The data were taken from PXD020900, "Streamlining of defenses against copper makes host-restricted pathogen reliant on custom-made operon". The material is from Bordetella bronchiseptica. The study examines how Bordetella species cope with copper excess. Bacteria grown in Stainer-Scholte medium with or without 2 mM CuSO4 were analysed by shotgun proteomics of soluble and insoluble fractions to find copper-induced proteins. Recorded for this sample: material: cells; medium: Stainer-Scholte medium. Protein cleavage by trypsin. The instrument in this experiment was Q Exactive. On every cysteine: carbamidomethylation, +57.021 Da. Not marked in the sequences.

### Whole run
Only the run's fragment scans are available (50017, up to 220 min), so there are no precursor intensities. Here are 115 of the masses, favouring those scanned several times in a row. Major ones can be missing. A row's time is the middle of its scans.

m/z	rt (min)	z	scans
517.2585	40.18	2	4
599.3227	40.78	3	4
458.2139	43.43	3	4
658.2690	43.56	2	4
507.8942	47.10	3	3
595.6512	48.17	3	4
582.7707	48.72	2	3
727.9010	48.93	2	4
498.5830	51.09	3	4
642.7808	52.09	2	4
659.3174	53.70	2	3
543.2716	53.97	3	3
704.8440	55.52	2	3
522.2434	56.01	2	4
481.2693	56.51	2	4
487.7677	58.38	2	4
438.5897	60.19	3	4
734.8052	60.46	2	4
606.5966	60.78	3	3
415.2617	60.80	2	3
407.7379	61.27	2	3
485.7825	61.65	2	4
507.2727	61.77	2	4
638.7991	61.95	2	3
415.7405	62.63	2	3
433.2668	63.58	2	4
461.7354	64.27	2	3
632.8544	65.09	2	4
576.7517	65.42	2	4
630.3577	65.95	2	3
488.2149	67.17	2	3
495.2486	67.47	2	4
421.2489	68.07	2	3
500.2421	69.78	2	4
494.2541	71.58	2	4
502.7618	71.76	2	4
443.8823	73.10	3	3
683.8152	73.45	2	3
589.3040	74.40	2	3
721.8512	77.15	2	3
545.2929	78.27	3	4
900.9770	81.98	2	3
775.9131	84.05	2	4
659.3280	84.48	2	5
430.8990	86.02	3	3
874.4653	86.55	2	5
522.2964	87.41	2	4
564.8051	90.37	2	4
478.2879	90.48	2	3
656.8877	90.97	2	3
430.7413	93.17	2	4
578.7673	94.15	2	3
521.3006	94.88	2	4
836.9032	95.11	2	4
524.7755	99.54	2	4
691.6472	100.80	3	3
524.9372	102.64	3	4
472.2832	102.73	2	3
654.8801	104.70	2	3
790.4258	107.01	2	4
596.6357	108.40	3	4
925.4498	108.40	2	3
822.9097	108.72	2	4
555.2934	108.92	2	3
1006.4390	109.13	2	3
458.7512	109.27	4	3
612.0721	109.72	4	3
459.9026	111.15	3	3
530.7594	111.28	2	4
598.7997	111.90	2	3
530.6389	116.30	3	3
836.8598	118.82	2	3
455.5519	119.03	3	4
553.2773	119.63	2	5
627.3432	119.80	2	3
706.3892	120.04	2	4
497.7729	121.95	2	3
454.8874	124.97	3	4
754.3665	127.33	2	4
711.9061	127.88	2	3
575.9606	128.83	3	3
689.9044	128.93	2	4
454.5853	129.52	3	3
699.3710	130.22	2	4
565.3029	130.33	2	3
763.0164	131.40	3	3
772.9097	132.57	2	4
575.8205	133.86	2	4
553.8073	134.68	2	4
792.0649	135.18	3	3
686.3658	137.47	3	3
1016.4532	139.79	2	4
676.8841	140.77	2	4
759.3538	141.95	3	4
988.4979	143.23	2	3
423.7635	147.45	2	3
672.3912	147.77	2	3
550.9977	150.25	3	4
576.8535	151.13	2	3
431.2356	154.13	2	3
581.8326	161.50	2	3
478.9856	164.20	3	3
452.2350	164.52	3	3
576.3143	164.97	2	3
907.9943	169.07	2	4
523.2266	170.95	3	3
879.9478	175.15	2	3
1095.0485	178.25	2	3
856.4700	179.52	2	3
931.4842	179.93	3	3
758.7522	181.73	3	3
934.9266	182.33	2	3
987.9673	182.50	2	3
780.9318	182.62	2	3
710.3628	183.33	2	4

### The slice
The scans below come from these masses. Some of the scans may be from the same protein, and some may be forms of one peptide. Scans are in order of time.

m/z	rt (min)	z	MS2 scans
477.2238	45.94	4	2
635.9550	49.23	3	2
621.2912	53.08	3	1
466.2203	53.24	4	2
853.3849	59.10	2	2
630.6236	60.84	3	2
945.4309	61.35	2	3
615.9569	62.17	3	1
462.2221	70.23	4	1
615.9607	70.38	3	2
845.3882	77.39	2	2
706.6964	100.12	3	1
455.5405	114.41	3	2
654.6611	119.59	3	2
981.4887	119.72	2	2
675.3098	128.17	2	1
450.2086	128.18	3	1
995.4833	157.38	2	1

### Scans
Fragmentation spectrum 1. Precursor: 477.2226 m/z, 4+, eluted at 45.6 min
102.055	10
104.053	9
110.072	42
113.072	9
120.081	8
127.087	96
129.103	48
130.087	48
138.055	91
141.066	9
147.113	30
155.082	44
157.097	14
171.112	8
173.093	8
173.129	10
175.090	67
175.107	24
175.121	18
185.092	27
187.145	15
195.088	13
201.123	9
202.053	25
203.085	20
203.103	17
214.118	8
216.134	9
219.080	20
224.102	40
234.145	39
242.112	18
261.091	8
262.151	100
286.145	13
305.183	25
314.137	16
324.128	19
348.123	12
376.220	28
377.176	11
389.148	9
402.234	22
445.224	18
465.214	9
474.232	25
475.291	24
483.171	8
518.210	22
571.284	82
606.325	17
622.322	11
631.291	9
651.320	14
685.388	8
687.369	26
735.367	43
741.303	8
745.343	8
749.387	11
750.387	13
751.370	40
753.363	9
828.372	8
Peaks accounted for:
mz,ion
262.151,y2
571.284,y5
110.072,immonium H
224.102,internal PGS-H2O
474.232,y4
518.210,b5
324.128,internal HAD
175.121,y1
242.112,internal PGS
314.137,b3-H2O
286.145,y5(2+)
195.088,b2
377.176,y3
104.053,immonium M
389.148,internal PGSM[Oxidation]
631.291,b6
465.214,b10-H2O(2+)
745.343,b8
828.372,b9-H2O
Candidate sequences:
- GHHADIGGTTPGSM[Oxidation]PPDSR [0.90]
Protein: Hydantoinase B/oxoprolinase (L490_2794, A0ABR4RJK1)

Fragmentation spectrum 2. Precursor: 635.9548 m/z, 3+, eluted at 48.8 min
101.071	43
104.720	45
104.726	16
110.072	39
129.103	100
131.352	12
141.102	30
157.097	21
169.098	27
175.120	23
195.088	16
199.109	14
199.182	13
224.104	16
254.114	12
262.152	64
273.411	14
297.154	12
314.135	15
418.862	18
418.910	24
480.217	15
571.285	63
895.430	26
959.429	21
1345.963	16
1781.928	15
Same neutral mass as scan 1, in a different charge state, but 3 min later. Recurring here: scan 1's b2, y1, y2 and y5.
Peaks accounted for:
mz,ion
262.152,y2
571.285,y5
110.072,immonium H
895.430,y9-CH4SO
175.120,y1
959.429,y9
195.088,b2
480.217,y9(2+)
314.135,b3-H2O
Candidate sequences:
- GHHADIGGTTPGSM[Oxidation]PPDSR [0.90]
Protein: Hydantoinase B/oxoprolinase (L490_2794, A0ABR4RJK1)

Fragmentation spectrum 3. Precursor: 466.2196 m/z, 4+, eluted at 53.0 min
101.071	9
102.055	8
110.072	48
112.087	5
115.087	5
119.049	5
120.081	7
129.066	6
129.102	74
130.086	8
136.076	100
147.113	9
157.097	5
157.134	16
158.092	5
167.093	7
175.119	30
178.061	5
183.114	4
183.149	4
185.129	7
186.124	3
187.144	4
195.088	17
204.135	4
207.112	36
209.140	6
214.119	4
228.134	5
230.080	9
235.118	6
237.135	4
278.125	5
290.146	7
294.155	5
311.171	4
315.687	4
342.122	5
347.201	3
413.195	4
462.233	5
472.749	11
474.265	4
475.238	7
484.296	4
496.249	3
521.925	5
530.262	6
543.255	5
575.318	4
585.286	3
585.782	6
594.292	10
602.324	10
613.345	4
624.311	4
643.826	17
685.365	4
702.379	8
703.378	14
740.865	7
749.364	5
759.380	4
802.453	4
Peaks accounted for:
mz,ion
136.076,immonium Y
110.072,immonium H
207.112,a2
175.119,y1
643.826,y11(2+)
195.088,internal GH
472.749,y8(2+)
594.292,y10(2+)
101.071,immonium Q
102.055,immonium E
167.093,internal GH-CO
475.238,y12(3+)
740.865,y13(2+)
530.262,y9(2+)
585.782,y10-NH3(2+)
209.140,internal HV-CO
158.092,y1-NH3
112.087,immonium R-NH3
228.134,internal VQ
294.155,internal GHV
342.122,internal M[Oxidation]GH
543.255,y14(3+)
315.687,y5(2+)
613.345,y5-NH3
484.296,y4-NH3
237.135,internal HV
585.286,y10-H2O(2+)
Candidate sequences:
- AYM[Oxidation]GHVQDNAEEAVRR [0.99]
Protein: Hydantoinase B/oxoprolinase (L490_2794, A0ABR4RJK1)

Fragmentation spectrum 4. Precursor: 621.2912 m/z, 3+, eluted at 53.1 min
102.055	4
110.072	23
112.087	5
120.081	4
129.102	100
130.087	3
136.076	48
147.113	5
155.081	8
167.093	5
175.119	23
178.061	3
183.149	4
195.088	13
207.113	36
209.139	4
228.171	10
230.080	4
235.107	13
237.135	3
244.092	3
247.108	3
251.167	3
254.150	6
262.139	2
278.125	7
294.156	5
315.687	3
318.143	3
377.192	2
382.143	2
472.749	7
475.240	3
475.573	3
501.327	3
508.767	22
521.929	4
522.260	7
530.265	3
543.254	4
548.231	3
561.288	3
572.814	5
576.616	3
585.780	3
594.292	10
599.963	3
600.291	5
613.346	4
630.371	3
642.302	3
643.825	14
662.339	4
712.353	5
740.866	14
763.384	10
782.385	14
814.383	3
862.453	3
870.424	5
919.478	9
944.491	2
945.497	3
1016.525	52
Same neutral mass as scan 3, at another charge and at about the same time. Recurring here: that scan's y1, y5(2+), y8(2+), y9(2+), y10(2+), y11(2+), y13(2+) and y14(3+).
Peaks accounted for:
mz,ion
136.076,immonium Y
207.113,a2
175.119,y1
110.072,immonium H
782.385,y14-CH4SO(2+)
643.825,y11(2+)
740.866,y13(2+)
235.107,b2
594.292,y10(2+)
472.749,y8(2+)
112.087,immonium R-NH3
712.353,y12(2+)
294.156,internal GHV
543.254,y14(3+)
102.055,immonium E
613.346,y5-NH3
315.687,y5(2+)
585.780,y10-NH3(2+)
251.167,y4(2+)
530.265,y9(2+)
814.383,y14(2+)
599.963,p-CH4SO(3+)
501.327,y4
318.143,b3-CH4SO
945.497,y8 isotope
630.371,y5
944.491,y8
382.143,b3
Candidate sequences:
- AYM[Oxidation]GHVQDNAEEAVRR [0.99]
Protein: Hydantoinase B/oxoprolinase (L490_2794, A0ABR4RJK1)

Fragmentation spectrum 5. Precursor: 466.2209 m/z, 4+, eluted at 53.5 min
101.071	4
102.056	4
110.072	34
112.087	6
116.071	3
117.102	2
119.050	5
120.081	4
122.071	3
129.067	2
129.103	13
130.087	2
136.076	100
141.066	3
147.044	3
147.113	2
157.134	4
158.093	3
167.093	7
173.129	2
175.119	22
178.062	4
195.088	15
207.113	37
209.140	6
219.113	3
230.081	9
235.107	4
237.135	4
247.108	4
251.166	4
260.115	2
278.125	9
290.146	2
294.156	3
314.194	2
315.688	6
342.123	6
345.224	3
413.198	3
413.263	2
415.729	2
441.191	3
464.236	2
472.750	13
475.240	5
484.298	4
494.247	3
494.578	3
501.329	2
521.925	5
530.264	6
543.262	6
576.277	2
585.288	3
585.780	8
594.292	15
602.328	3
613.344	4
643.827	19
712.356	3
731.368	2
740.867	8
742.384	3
The same neutral mass as scan 4, at another charge and at about the same time. Shared peaks include that scan's y5(2+), y8(2+), y9(2+), y10(2+), y11(2+), y12(2+), y13(2+) and y14(3+).
Peaks accounted for:
mz,ion
136.076,immonium Y
207.113,a2
110.072,immonium H
175.119,y1
643.827,y11(2+)
594.292,y10(2+)
195.088,internal GH
472.750,y8(2+)
585.780,y10-NH3(2+)
740.867,y13(2+)
167.093,internal GH-CO
530.264,y9(2+)
342.123,internal M[Oxidation]GH
112.087,immonium R-NH3
543.262,y14(3+)
315.688,y5(2+)
209.140,internal HV-CO
475.240,y12(3+)
235.107,b2
237.135,internal HV
102.056,immonium E
101.071,immonium Q
613.344,y5-NH3
251.166,y4(2+)
484.298,y4-NH3
294.156,internal GHV
494.578,y13(3+) isotope
158.093,y1-NH3
712.356,y12(2+)
742.384,y6-NH3
494.247,y13(3+)
585.288,y10-H2O(2+)
441.191,internal M[Oxidation]GHV
413.263,y3-NH3
314.194,y2-NH3
464.236,y8-NH3(2+)
501.329,y4
415.729,y7(2+)
Candidate sequences:
- AYM[Oxidation]GHVQDNAEEAVRR [0.99]
Protein: Hydantoinase B/oxoprolinase (L490_2794, A0ABR4RJK1)

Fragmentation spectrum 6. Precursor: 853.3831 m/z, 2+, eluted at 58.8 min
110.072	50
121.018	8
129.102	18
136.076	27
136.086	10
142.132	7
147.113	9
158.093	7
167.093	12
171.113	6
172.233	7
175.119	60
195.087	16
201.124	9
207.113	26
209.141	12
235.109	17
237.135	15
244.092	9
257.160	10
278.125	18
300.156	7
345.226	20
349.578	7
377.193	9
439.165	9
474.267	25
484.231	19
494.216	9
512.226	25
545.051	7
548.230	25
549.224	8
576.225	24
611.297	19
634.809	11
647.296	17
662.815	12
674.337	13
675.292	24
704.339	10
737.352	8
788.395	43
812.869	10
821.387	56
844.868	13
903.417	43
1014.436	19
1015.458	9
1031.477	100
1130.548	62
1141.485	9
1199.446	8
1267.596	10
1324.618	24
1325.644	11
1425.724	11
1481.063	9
Relative to scan 4, this peptide measures about 156.10 Da lighter. The peaks in common include that scan's b2 and y1. Shifted by that mass, divided by the ion's charge: scan 4's y4 to 345.226 (y3 here), y5 to 474.267 (y4 here), y8 to 788.395 (y7 here), y13(2+) to 662.815 (y12(2+) here).
Peaks accounted for:
mz,ion
1031.477,y9
1130.548,y10
175.119,y1
821.387,p-CH4SO(2+)
110.072,immonium H
788.395,y7
903.417,y8
136.076,immonium Y
207.113,a2
548.230,a5
512.226,b5-CH4SO
474.267,y4
1324.618,y12
675.292,b6
576.225,b5
345.226,y3
611.297,b6-CH4SO
647.296,a6
235.109,b2
195.087,internal GH
237.135,internal HV
844.868,p-NH3(2+)
167.093,internal GH-CO
662.815,y12(2+)
209.141,internal HV-CO
1267.596,y11
257.160,y2-NH3
439.165,b4
244.092,internal QD
158.093,y1-NH3
300.156,internal EAV
171.113,internal AV
Candidate sequences:
- AYM[Oxidation]GHVQDNAEEAVR [0.99]
Protein: Hydantoinase B/oxoprolinase (L490_2794, A0ABR4RJK1)

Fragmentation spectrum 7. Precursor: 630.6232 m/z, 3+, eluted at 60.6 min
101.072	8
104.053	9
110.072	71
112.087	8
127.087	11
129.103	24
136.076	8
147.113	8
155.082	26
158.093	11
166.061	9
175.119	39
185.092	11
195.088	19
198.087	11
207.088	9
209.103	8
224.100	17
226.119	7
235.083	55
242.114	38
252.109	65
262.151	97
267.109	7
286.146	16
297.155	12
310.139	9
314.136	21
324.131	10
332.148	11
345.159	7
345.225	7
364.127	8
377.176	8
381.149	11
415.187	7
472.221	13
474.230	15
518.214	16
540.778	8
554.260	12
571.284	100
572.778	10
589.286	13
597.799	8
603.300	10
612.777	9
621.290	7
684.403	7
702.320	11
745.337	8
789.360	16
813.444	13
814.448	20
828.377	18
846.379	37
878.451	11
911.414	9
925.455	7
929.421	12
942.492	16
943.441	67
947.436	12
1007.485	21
Relative to scan 2, the neutral mass is about 15.99 Da lighter. Shared peaks include that scan's b2, y1, y2 and y5. Shifted by that mass, divided by the ion's charge: that scan's y9 to 943.441, y9(2+) to 472.221.
Peaks accounted for:
mz,ion
571.284,y5
262.151,y2
110.072,immonium H
943.441,y9
175.119,y1
242.114,internal PGS
846.379,b9
155.082,internal PG
314.136,b3-H2O
195.088,b2
828.377,b9-H2O
518.214,b5
789.360,y7
286.146,y5(2+)
474.230,y4
472.221,y9(2+)
929.421,b10-H2O
554.260,y5-NH3
947.436,b10
158.093,y1-NH3
702.320,y6
332.148,b3
127.087,internal PG-CO
324.131,internal HAD
104.053,immonium M
310.139,internal PPD
209.103,internal HA
377.176,y3
112.087,immonium R-NH3
745.337,b8
415.187,y8-NH3(2+)
621.290,y13-H2O(2+)
Candidate sequences:
- GHHADIGGTTPGSMPPDSR [0.99]
Protein: Hydantoinase B/oxoprolinase (L490_2794, A0ABR4RJK1)

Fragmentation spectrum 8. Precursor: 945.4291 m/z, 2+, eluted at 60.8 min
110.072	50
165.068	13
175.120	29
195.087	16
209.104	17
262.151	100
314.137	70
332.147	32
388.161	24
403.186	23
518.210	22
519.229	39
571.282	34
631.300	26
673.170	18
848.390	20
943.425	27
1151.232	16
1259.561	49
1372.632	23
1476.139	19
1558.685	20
The same neutral mass as scan 7, at another charge and at about the same time. Recurring here: that scan's b2, b3, b5, y1, y2, y5 and y9.
Peaks accounted for:
mz,ion
262.151,y2
314.137,b3-H2O
110.072,immonium H
1259.561,y13
571.282,y5
332.147,b3
175.120,y1
943.425,y9
631.300,b6
1372.632,y14
403.186,b4
518.210,b5
848.390,y17(2+)
209.104,internal HA
195.087,b2
Candidate sequences:
- GHHADIGGTTPGSMPPDSR [0.99]
Protein: Hydantoinase B/oxoprolinase (L490_2794, A0ABR4RJK1)

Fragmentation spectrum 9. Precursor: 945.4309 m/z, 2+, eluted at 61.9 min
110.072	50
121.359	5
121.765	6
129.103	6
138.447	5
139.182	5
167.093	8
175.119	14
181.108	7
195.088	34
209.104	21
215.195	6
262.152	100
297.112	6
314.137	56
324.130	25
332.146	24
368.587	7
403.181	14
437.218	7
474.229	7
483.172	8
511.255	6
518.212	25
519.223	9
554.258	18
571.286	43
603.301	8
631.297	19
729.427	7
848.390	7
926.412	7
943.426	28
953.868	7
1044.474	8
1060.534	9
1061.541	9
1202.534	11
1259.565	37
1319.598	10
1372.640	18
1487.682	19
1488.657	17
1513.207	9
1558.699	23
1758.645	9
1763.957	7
Same neutral mass as scan 7, at another charge. Shared peaks include scan 7's b2, b3, b5, y1, y2, y4, y5 and y9.
Peaks accounted for:
mz,ion
262.152,y2
314.137,b3-H2O
110.072,immonium H
571.286,y5
1259.565,y13
195.088,b2
943.426,y9
324.130,internal HAD
518.212,b5
332.146,b3
1558.699,y16
209.104,internal HA
1487.682,y15
631.297,b6
554.258,y5-NH3
1372.640,y14
175.119,y1
403.181,b4
1202.534,y12
1319.598,b14
603.301,a6
1044.474,b11
167.093,a2
181.108,internal HA-CO
926.412,y9-NH3
474.229,y4
848.390,y17(2+)
Candidate sequences:
- GHHADIGGTTPGSMPPDSR [0.99]
Protein: Hydantoinase B/oxoprolinase (L490_2794, A0ABR4RJK1)

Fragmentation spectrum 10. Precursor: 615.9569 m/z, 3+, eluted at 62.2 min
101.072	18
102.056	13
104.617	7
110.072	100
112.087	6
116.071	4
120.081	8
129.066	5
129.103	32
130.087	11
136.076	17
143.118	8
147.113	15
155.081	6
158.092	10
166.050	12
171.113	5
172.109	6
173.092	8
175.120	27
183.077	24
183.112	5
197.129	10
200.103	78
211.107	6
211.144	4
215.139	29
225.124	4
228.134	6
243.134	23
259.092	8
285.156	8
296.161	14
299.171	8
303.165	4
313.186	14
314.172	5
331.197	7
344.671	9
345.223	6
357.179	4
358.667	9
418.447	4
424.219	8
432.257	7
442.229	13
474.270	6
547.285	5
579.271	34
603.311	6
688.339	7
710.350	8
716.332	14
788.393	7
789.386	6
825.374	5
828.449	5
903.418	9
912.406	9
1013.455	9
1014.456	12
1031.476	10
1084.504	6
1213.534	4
Relative to scan 6, the neutral mass is about 140.10 Da heavier. Recurring here: that scan's y1, y3, y4, y7, y8 and y9. Shifted by that mass: scan 6's b4 to 579.271 (b5 here), b5 to 716.332 (b6 here).
Peaks accounted for:
mz,ion
110.072,immonium H
579.271,b5
175.120,y1
101.072,immonium Q
136.076,immonium Y
716.332,b6
102.056,immonium E
1014.456,y9-NH3
1031.476,y9
158.092,y1-NH3
903.418,y8
358.667,b6(2+)
688.339,a6
788.393,y7
112.087,immonium R-NH3
345.223,y3
474.270,y4
603.311,y5
Candidate sequences:
- RAYMGHVQDNAEEAVR [0.99]
Protein: Hydantoinase B/oxoprolinase (L490_2794, A0ABR4RJK1)

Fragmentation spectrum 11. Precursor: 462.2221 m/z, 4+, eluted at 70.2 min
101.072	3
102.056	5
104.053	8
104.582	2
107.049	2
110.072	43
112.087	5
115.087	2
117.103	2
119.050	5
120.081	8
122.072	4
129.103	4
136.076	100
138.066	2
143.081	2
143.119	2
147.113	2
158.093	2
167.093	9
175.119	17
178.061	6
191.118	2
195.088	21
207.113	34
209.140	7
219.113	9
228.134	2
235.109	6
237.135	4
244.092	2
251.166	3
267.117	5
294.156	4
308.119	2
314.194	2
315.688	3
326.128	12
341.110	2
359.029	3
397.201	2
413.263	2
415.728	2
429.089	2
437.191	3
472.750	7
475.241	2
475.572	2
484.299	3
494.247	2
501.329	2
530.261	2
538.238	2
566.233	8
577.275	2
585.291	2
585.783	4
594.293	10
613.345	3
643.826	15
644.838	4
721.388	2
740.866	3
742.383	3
Against scan 3, the neutral mass is about 15.99 Da lighter. The peaks in common include scan 3's y1, y5(2+), y8(2+), y9(2+), y10(2+), y11(2+), y12(3+) and y13(2+).
Peaks accounted for:
mz,ion
136.076,immonium Y
110.072,immonium H
207.113,a2
195.088,internal GH
175.119,y1
643.826,y11(2+)
326.128,internal MGH
594.293,y10(2+)
167.093,internal GH-CO
104.053,immonium M
472.750,y8(2+)
209.140,internal HV-CO
235.109,b2
102.056,immonium E
112.087,immonium R-NH3
585.783,y10-NH3(2+)
294.156,internal GHV
237.135,internal HV
251.166,y4(2+)
484.299,y4-NH3
315.688,y5(2+)
742.383,y6-NH3
101.072,immonium Q
740.866,y13(2+)
613.345,y5-NH3
228.134,internal VQ
585.291,y10-H2O(2+)
244.092,internal QD
314.194,y2-NH3
158.093,y1-NH3
494.247,y13(3+)
413.263,y3-NH3
475.572,y12(3+) isotope
501.329,y4
475.241,y12(3+)
530.261,y9(2+)
415.728,y7(2+)
Candidate sequences:
- AYMGHVQDNAEEAVRR [0.99]
Protein: Hydantoinase B/oxoprolinase (L490_2794, A0ABR4RJK1)

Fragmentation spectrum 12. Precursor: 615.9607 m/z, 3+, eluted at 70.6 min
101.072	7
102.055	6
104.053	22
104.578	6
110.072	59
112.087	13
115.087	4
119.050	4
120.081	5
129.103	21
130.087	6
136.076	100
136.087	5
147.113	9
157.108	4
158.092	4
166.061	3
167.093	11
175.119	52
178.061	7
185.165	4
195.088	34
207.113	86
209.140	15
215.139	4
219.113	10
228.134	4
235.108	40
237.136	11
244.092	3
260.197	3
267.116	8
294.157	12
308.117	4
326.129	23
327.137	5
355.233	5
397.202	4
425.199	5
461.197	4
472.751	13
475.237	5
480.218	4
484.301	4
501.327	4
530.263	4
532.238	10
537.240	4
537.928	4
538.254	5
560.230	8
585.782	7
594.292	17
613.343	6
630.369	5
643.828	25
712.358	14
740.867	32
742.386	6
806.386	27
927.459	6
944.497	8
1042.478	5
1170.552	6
The same neutral mass as scan 11, at another charge and at about the same time. The peaks in common include that scan's b2, y1, y4, y8(2+), y9(2+), y10(2+), y11(2+) and y13(2+).
Peaks accounted for:
mz,ion
136.076,immonium Y
207.113,a2
110.072,immonium H
175.119,y1
235.108,b2
195.088,internal GH
740.867,y13(2+)
806.386,y14(2+)
643.828,y11(2+)
326.129,internal MGH
104.053,immonium M
594.292,y10(2+)
209.140,internal HV-CO
712.358,y12(2+)
472.751,y8(2+)
112.087,immonium R-NH3
294.157,internal GHV
167.093,internal GH-CO
237.136,internal HV
532.238,a5
560.230,b5
944.497,y8
585.782,y10-NH3(2+)
101.072,immonium Q
102.055,immonium E
742.386,y6-NH3
927.459,y8-NH3
1170.552,y10-NH3
613.343,y5-NH3
425.199,internal MGHV
630.369,y5
484.301,y4-NH3
501.327,y4
537.928,y14(3+)
157.108,y1-H2O
480.218,internal HVQD
158.092,y1-NH3
228.134,internal VQ
530.263,y9(2+)
244.092,internal QD
Candidate sequences:
- AYMGHVQDNAEEAVRR [0.99]
Protein: Hydantoinase B/oxoprolinase (L490_2794, A0ABR4RJK1)

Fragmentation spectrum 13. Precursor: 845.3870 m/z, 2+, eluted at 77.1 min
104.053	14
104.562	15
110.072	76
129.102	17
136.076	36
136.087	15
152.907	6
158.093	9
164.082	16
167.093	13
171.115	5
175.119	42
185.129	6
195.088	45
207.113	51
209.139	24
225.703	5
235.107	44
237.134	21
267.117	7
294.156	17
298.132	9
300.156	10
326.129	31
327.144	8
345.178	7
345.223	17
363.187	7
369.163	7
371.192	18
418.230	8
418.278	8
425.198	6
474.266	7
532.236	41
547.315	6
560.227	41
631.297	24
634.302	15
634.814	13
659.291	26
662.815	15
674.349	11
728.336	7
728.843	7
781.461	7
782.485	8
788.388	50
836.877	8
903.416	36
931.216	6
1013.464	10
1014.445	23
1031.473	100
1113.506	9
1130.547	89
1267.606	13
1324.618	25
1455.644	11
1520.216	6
Relative to scan 6, the neutral mass is about 15.99 Da lighter. Shared peaks include that scan's y4, y7, y8, y9, y10, y11, y12 and y12(2+). Moved by the same mass: that scan's b5 to 560.227, b6 to 659.291.
Peaks accounted for:
mz,ion
1031.473,y9
1130.547,y10
110.072,immonium H
207.113,a2
788.388,y7
195.088,internal GH
235.107,b2
175.119,y1
532.236,a5
560.227,b5
136.076,immonium Y
903.416,y8
326.129,internal MGH
659.291,b6
1324.618,y12
631.297,a6
209.139,internal HV-CO
1014.445,y9-NH3
237.134,internal HV
345.223,y3
294.156,internal GHV
634.302,y11(2+)
662.815,y12(2+)
104.053,immonium M
1267.606,y11
167.093,internal GH-CO
674.349,y6
1455.644,y13
300.156,internal EAV
1013.464,y9-H2O
1113.506,y10-NH3
158.093,y1-NH3
836.877,p-NH3(2+)
728.843,y13(2+) isotope
728.336,y13(2+)
474.266,y4
425.198,internal MGHV
Candidate sequences:
- AYMGHVQDNAEEAVR [0.99]
Protein: Hydantoinase B/oxoprolinase (L490_2794, A0ABR4RJK1)

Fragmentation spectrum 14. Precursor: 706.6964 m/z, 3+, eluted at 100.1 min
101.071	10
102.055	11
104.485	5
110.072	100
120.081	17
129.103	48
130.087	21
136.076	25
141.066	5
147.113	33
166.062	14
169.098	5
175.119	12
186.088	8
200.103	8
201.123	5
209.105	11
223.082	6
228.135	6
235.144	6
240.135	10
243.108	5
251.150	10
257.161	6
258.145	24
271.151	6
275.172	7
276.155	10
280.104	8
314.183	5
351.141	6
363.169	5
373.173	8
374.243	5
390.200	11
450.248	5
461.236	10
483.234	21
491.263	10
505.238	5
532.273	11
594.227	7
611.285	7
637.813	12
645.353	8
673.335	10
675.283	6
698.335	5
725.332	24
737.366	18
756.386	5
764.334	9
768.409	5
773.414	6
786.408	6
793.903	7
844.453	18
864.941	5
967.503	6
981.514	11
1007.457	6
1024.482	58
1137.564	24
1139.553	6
Peaks accounted for:
mz,ion
110.072,immonium H
1024.482,b9
129.103,y1-H2O
147.113,y1
258.145,y2-H2O
725.332,b6
1137.564,b10
130.087,y1-NH3
483.234,b4
844.453,y8
737.366,b13(2+)
637.813,b11(2+)
981.514,y9
532.273,y5
390.200,y3
209.105,internal HA
102.055,immonium E
276.155,y2
101.071,immonium Q
673.335,b12(2+)
491.263,y9(2+)
461.236,y4
251.150,internal LH
186.088,internal AN
200.103,internal AQ
645.353,y6
373.173,y3-NH3
793.903,b14(2+)
611.285,b5
271.151,b2
228.135,internal NI
773.414,y7
1007.457,b9-NH3
756.386,y7-NH3
363.169,b6(2+)
243.108,internal QN
864.941,b16(2+)
450.248,internal LHAQ
Candidate sequences:
- RNPDQNIADLHAQIAANEK [0.99]
Protein: Hydantoinase B/oxoprolinase (L490_2794, A0ABR4RJK1)

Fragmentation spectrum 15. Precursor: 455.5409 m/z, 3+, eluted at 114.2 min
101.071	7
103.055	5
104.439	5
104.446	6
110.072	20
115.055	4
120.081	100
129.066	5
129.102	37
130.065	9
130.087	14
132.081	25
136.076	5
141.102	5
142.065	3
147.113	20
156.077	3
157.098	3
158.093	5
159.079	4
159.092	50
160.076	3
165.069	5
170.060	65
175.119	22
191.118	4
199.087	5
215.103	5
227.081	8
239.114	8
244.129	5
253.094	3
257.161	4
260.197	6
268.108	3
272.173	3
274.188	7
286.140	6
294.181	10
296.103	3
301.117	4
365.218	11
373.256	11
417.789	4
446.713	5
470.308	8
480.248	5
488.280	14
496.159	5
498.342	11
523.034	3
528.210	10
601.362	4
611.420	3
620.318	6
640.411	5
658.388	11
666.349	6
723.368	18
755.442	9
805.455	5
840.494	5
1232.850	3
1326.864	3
Peaks accounted for:
mz,ion
120.081,immonium F
175.119,y1
110.072,immonium H
488.280,y4
658.388,y6
373.256,y3
274.188,y2
286.140,internal GLD
496.159,b4-CH4SO
805.455,y7
158.093,y1-NH3
257.161,y2-NH3
601.362,y5
Candidate sequences:
- M[Oxidation]CDHFGLDVVR [0.99]
Protein: Hydantoinase B/oxoprolinase (L490_2794, A0ABR4RJK1)

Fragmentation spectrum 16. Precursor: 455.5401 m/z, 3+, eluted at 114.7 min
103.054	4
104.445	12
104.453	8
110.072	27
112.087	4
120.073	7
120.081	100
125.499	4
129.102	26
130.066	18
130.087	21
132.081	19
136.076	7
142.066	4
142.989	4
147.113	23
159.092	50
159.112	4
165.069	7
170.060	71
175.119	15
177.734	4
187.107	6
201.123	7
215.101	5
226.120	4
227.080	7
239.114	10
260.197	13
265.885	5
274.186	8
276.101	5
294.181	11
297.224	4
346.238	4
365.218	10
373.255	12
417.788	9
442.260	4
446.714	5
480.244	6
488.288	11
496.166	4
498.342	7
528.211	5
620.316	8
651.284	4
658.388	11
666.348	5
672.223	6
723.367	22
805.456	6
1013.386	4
The same precursor as scan 15. Recurring here: that scan's y1, y2, y3, y6 and y7.
Peaks accounted for:
mz,ion
120.081,immonium F
110.072,immonium H
175.119,y1
373.255,y3
658.388,y6
274.186,y2
805.456,y7
112.087,immonium R-NH3
Candidate sequences:
- M[Oxidation]CDHFGLDVVR [0.99]
Protein: Hydantoinase B/oxoprolinase (L490_2794, A0ABR4RJK1)

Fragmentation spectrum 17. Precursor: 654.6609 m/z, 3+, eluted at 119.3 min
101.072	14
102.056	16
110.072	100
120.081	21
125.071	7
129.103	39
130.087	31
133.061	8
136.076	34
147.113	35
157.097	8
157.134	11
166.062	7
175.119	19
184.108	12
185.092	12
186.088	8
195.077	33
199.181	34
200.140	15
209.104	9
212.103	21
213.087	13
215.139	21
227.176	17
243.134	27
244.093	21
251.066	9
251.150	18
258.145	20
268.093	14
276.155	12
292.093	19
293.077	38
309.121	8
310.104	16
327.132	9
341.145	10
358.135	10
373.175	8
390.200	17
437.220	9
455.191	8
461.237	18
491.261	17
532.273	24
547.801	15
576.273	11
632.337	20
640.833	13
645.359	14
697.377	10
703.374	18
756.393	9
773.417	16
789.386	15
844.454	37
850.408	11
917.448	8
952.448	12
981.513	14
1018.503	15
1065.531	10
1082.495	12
Compared with scan 14, this peptide measures about 156.11 Da lighter. The peaks in common include that scan's y3, y4, y5, y6, y7, y8, y9 and y9(2+). Shifted by that mass: scan 14's b4 to 327.132 (b3 here).
Peaks accounted for:
mz,ion
110.072,immonium H
129.103,y1-H2O
844.454,y8
147.113,y1
195.077,b2-NH3
130.087,y1-NH3
532.273,y5
244.093,internal DQ
212.103,b2
258.145,y2-H2O
251.150,internal LH
461.237,y4
491.261,y9(2+)
390.200,y3
773.417,y7
310.104,b3-NH3
102.056,immonium E
547.801,y10(2+)
981.513,y9
101.072,immonium Q
645.359,y6
640.833,y12(2+)
213.087,internal PD
185.092,internal PD-CO
276.155,y2
184.108,a2
697.377,y13(2+)
341.145,internal PDQ
358.135,internal DQN
756.393,y7-NH3
327.132,b3
209.104,internal HA
373.175,y3-NH3
455.191,b4
186.088,internal AN
309.121,b3-H2O
Candidate sequences:
- NPDQNIADLHAQIAANEK [0.99]
Protein: Hydantoinase B/oxoprolinase (L490_2794, A0ABR4RJK1)
Probable second peptide in the scan: IELYNVTNGER (2+, m/z 654.34): y1 175.119, b2 243.134, y5 576.273, y7 789.386, y8 952.448, y9 1065.531

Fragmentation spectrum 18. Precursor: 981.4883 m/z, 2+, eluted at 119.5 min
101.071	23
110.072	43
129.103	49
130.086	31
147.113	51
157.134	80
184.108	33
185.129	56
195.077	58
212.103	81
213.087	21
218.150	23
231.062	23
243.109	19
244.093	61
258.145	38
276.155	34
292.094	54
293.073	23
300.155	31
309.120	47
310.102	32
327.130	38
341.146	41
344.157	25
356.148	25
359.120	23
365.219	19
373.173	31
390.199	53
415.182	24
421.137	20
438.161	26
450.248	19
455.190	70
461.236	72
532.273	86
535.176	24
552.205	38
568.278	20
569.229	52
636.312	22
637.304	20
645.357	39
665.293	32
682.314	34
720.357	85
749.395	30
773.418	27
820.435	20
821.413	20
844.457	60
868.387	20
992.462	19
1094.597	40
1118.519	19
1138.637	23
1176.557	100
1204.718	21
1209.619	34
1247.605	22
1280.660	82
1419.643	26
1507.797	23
The same neutral mass as scan 17, at another charge and at about the same time. The peaks in common include scan 17's y1, y2, y3, y4, y5, y6, y7 and y8.
Peaks accounted for:
mz,ion
532.273,y5
1280.660,y12
212.103,b2
157.134,internal IA-CO
461.236,y4
455.190,b4
244.093,internal DQ
844.457,y8
195.077,b2-NH3
185.129,internal IA
390.199,y3
569.229,b5
147.113,y1
129.103,y1-H2O
309.120,b3-H2O
110.072,immonium H
341.146,internal PDQ
1094.597,y10
645.357,y6
258.145,y2-H2O
552.205,b5-NH3
327.130,b3
276.155,y2
682.314,b6
1209.619,y11
184.108,a2
310.102,b3-NH3
665.293,b6-NH3
130.086,y1-NH3
373.173,y3-NH3
300.155,internal IAD
773.418,y7
438.161,b4-NH3
1507.797,y14
101.071,immonium Q
213.087,internal PD
868.387,b8
243.109,internal QN
1118.519,b10
450.248,internal LHAQ
Candidate sequences:
- NPDQNIADLHAQIAANEK [0.99]
Protein: Hydantoinase B/oxoprolinase (L490_2794, A0ABR4RJK1)

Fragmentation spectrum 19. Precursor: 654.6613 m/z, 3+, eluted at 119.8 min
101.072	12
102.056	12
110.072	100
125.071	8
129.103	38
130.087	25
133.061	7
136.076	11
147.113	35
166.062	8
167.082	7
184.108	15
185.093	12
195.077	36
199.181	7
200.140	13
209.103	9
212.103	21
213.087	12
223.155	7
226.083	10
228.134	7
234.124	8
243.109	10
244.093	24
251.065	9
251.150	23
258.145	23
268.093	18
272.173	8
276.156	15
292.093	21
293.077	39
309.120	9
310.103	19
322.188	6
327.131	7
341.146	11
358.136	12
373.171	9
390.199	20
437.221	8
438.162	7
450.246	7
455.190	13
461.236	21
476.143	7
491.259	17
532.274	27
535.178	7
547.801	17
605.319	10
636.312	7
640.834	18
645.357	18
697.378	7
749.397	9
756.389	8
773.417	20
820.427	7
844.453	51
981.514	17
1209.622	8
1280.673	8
The same neutral mass as scan 18, at another charge and at about the same time. The peaks in common include that scan's y3, y4, y5, y6, y7, y8, y11 and y12.
Peaks accounted for:
mz,ion
110.072,immonium H
844.453,y8
129.103,y1-H2O
195.077,b2-NH3
147.113,y1
532.274,y5
130.087,y1-NH3
244.093,internal DQ
258.145,y2-H2O
251.150,internal LH
212.103,b2
461.236,y4
390.199,y3
773.417,y7
310.103,b3-NH3
640.834,y12(2+)
645.357,y6
981.514,y9
491.259,y9(2+)
547.801,y10(2+)
276.156,y2
184.108,a2
200.140,internal NI-CO
455.190,b4
101.072,immonium Q
358.136,internal DQN
213.087,internal PD
185.093,internal PD-CO
102.056,immonium E
341.146,internal PDQ
605.319,y11(2+)
243.109,internal QN
373.171,y3-NH3
309.120,b3-H2O
209.103,internal HA
756.389,y7-NH3
1280.673,y12
1209.622,y11
450.246,internal LHAQ
327.131,b3
228.134,internal NI
438.162,b4-NH3
697.378,y13(2+)
223.155,internal LH-CO
322.188,internal LHA
Candidate sequences:
- NPDQNIADLHAQIAANEK [0.99]
Protein: Hydantoinase B/oxoprolinase (L490_2794, A0ABR4RJK1)

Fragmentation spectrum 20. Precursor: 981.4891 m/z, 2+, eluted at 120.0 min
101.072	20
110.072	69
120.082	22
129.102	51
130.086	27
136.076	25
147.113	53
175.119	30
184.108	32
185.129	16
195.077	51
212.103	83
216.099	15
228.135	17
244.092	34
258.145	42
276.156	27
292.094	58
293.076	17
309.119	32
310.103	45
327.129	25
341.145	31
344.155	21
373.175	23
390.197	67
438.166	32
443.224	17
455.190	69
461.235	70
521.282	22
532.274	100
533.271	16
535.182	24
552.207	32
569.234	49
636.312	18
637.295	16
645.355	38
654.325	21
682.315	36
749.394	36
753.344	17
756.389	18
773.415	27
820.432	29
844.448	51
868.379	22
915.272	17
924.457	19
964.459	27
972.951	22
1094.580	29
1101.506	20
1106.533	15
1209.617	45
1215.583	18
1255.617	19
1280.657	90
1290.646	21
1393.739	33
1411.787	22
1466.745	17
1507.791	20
The same neutral mass as scan 19, at another charge and at about the same time. The peaks in common include scan 19's y3, y4, y5, y6, y7, y8, y11 and y12.
Peaks accounted for:
mz,ion
532.274,y5
1280.657,y12
212.103,b2
461.235,y4
110.072,immonium H
455.190,b4
390.197,y3
147.113,y1
129.102,y1-H2O
844.448,y8
195.077,b2-NH3
569.234,b5
310.103,b3-NH3
1209.617,y11
258.145,y2-H2O
645.355,y6
682.315,b6
244.092,internal DQ
1393.739,y13
552.207,b5-NH3
438.166,b4-NH3
184.108,a2
309.119,b3-H2O
341.145,internal PDQ
1094.580,y10
130.086,y1-NH3
276.156,y2
773.415,y7
327.129,b3
373.175,y3-NH3
868.379,b8
101.072,immonium Q
1507.791,y14
1101.506,b10-NH3
924.457,y17(2+)
756.389,y7-NH3
228.135,internal NI
443.224,y4-H2O
753.344,b7
185.129,internal IA
216.099,internal DQ-CO
Candidate sequences:
- NPDQNIADLHAQIAANEK [0.99]
Protein: Hydantoinase B/oxoprolinase (L490_2794, A0ABR4RJK1)

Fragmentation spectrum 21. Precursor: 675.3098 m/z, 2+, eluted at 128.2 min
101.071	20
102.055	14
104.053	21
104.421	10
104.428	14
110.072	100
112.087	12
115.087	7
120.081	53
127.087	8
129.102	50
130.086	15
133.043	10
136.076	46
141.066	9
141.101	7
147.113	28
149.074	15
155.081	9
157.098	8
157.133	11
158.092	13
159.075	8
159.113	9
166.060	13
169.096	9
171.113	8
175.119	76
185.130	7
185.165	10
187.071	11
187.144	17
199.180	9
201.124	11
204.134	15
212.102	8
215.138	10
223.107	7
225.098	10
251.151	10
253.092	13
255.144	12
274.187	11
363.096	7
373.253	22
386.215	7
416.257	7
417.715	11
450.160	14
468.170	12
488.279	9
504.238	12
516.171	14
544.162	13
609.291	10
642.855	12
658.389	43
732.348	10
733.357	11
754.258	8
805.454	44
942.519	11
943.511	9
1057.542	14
Peaks accounted for:
mz,ion
110.072,immonium H
175.119,y1
120.081,immonium F
805.454,y7
658.389,y6
373.253,y3
104.053,immonium M
1057.542,y9
516.171,a4
253.092,internal DH
544.162,b4
158.092,y1-NH3
112.087,immonium R-NH3
942.519,y8
274.187,y2
225.098,internal DH-CO
609.291,y10(2+)
133.043,immonium C(cam)
488.279,y4
171.113,internal GL
Candidate sequences:
- MCDHFGLDVVR isolated at M+1 [0.99]
Protein: Hydantoinase B/oxoprolinase (L490_2794, A0ABR4RJK1)

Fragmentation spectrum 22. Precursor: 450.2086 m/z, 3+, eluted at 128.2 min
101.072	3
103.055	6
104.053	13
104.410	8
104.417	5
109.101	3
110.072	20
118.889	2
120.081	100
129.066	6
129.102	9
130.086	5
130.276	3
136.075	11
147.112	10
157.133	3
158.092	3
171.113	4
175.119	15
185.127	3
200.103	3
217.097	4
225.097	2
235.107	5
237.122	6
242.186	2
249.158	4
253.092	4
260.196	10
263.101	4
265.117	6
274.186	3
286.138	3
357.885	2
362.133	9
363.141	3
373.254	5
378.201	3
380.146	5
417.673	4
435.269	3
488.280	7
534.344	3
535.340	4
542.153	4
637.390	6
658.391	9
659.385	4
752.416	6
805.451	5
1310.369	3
Relative to scan 16, the neutral mass is about 15.99 Da lighter. The peaks in common include that scan's y1, y2, y3, y6 and y7.
Peaks accounted for:
mz,ion
120.081,immonium F
110.072,immonium H
175.119,y1
104.053,immonium M
658.391,y6
488.280,y4
373.254,y3
805.451,y7
171.113,internal GL
253.092,internal DH
286.138,internal GLD
158.092,y1-NH3
274.186,y2
225.097,internal DH-CO
Candidate sequences:
- MCDHFGLDVVR [0.99]
Protein: Hydantoinase B/oxoprolinase (L490_2794, A0ABR4RJK1)

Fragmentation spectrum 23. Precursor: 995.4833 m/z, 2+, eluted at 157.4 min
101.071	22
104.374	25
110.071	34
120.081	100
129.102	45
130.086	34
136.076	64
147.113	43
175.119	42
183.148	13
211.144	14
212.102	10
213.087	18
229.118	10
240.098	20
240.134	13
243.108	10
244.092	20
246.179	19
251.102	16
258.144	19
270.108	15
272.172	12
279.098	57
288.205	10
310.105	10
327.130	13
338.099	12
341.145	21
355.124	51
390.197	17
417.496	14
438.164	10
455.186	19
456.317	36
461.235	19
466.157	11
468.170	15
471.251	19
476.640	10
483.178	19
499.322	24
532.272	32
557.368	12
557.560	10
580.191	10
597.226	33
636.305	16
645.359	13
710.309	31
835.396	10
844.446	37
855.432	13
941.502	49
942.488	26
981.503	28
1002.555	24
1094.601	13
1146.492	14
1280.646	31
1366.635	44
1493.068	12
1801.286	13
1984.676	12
Relative to scan 20, the neutral mass is about 27.99 Da heavier. The peaks in common include that scan's y1, y3, y4, y5, y6, y8, y10 and y12. Moved by the same mass: scan 20's b2 to 240.098, b3 to 355.124, b4 to 483.178, b5 to 597.226, b6 to 710.309.
Peaks accounted for:
mz,ion
355.124,b3
129.102,y1-H2O
147.113,y1
844.446,y8
110.071,immonium H
130.086,y1-NH3
597.226,b5
532.272,y5
1280.646,y12
710.309,b6
981.503,y9
101.071,immonium Q
341.145,internal PDQ
240.098,b2
455.186,a4
258.144,y2-H2O
461.235,y4
483.178,b4
390.197,y3
1094.601,y10
645.359,y6
327.130,a3
338.099,b3-NH3
466.157,b4-NH3
212.102,a2
580.191,b5-NH3
Candidate sequences:
- [Formyl]-NPDQNIADLHAQIAANEK [0.85]
Protein: Hydantoinase B/oxoprolinase (L490_2794, A0ABR4RJK1)

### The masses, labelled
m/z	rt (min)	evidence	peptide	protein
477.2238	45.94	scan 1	GHHADIGGTTPGSM[Oxidation]PPDSR	Hydantoinase B/oxoprolinase (A0ABR4RJK1)
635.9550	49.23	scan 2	GHHADIGGTTPGSM[Oxidation]PPDSR	Hydantoinase B/oxoprolinase (A0ABR4RJK1)
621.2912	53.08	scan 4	AYM[Oxidation]GHVQDNAEEAVRR	Hydantoinase B/oxoprolinase (A0ABR4RJK1)
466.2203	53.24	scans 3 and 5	AYM[Oxidation]GHVQDNAEEAVRR	Hydantoinase B/oxoprolinase (A0ABR4RJK1)
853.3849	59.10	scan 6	AYM[Oxidation]GHVQDNAEEAVR	Hydantoinase B/oxoprolinase (A0ABR4RJK1)
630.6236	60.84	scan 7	GHHADIGGTTPGSMPPDSR	Hydantoinase B/oxoprolinase (A0ABR4RJK1)
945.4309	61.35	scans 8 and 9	GHHADIGGTTPGSMPPDSR	Hydantoinase B/oxoprolinase (A0ABR4RJK1)
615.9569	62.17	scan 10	RAYMGHVQDNAEEAVR	Hydantoinase B/oxoprolinase (A0ABR4RJK1)
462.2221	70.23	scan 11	AYMGHVQDNAEEAVRR	Hydantoinase B/oxoprolinase (A0ABR4RJK1)
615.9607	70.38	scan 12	AYMGHVQDNAEEAVRR	Hydantoinase B/oxoprolinase (A0ABR4RJK1)
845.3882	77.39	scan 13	AYMGHVQDNAEEAVR	Hydantoinase B/oxoprolinase (A0ABR4RJK1)
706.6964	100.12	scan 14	RNPDQNIADLHAQIAANEK	Hydantoinase B/oxoprolinase (A0ABR4RJK1)
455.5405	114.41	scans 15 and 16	M[Oxidation]CDHFGLDVVR	Hydantoinase B/oxoprolinase (A0ABR4RJK1)
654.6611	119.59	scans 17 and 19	NPDQNIADLHAQIAANEK	Hydantoinase B/oxoprolinase (A0ABR4RJK1)
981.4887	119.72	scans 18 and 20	NPDQNIADLHAQIAANEK	Hydantoinase B/oxoprolinase (A0ABR4RJK1)
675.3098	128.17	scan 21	MCDHFGLDVVR isolated at M+1	Hydantoinase B/oxoprolinase (A0ABR4RJK1)
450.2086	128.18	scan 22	MCDHFGLDVVR	Hydantoinase B/oxoprolinase (A0ABR4RJK1)
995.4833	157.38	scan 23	[Formyl]-NPDQNIADLHAQIAANEK	Hydantoinase B/oxoprolinase (A0ABR4RJK1)

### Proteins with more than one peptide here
- Scans 1, 2, 3, 4, 5, 6, 7, 8, 9, 10, 11, 12, 13, 14, 15, 16, 17, 18, 19, 20, 21, 22 and 23: 7 peptides of Hydantoinase B/oxoprolinase (L490_2794, A0ABR4RJK1). These scans cover residues 809-827, 864-882 and 890-916 of its 1207 residues.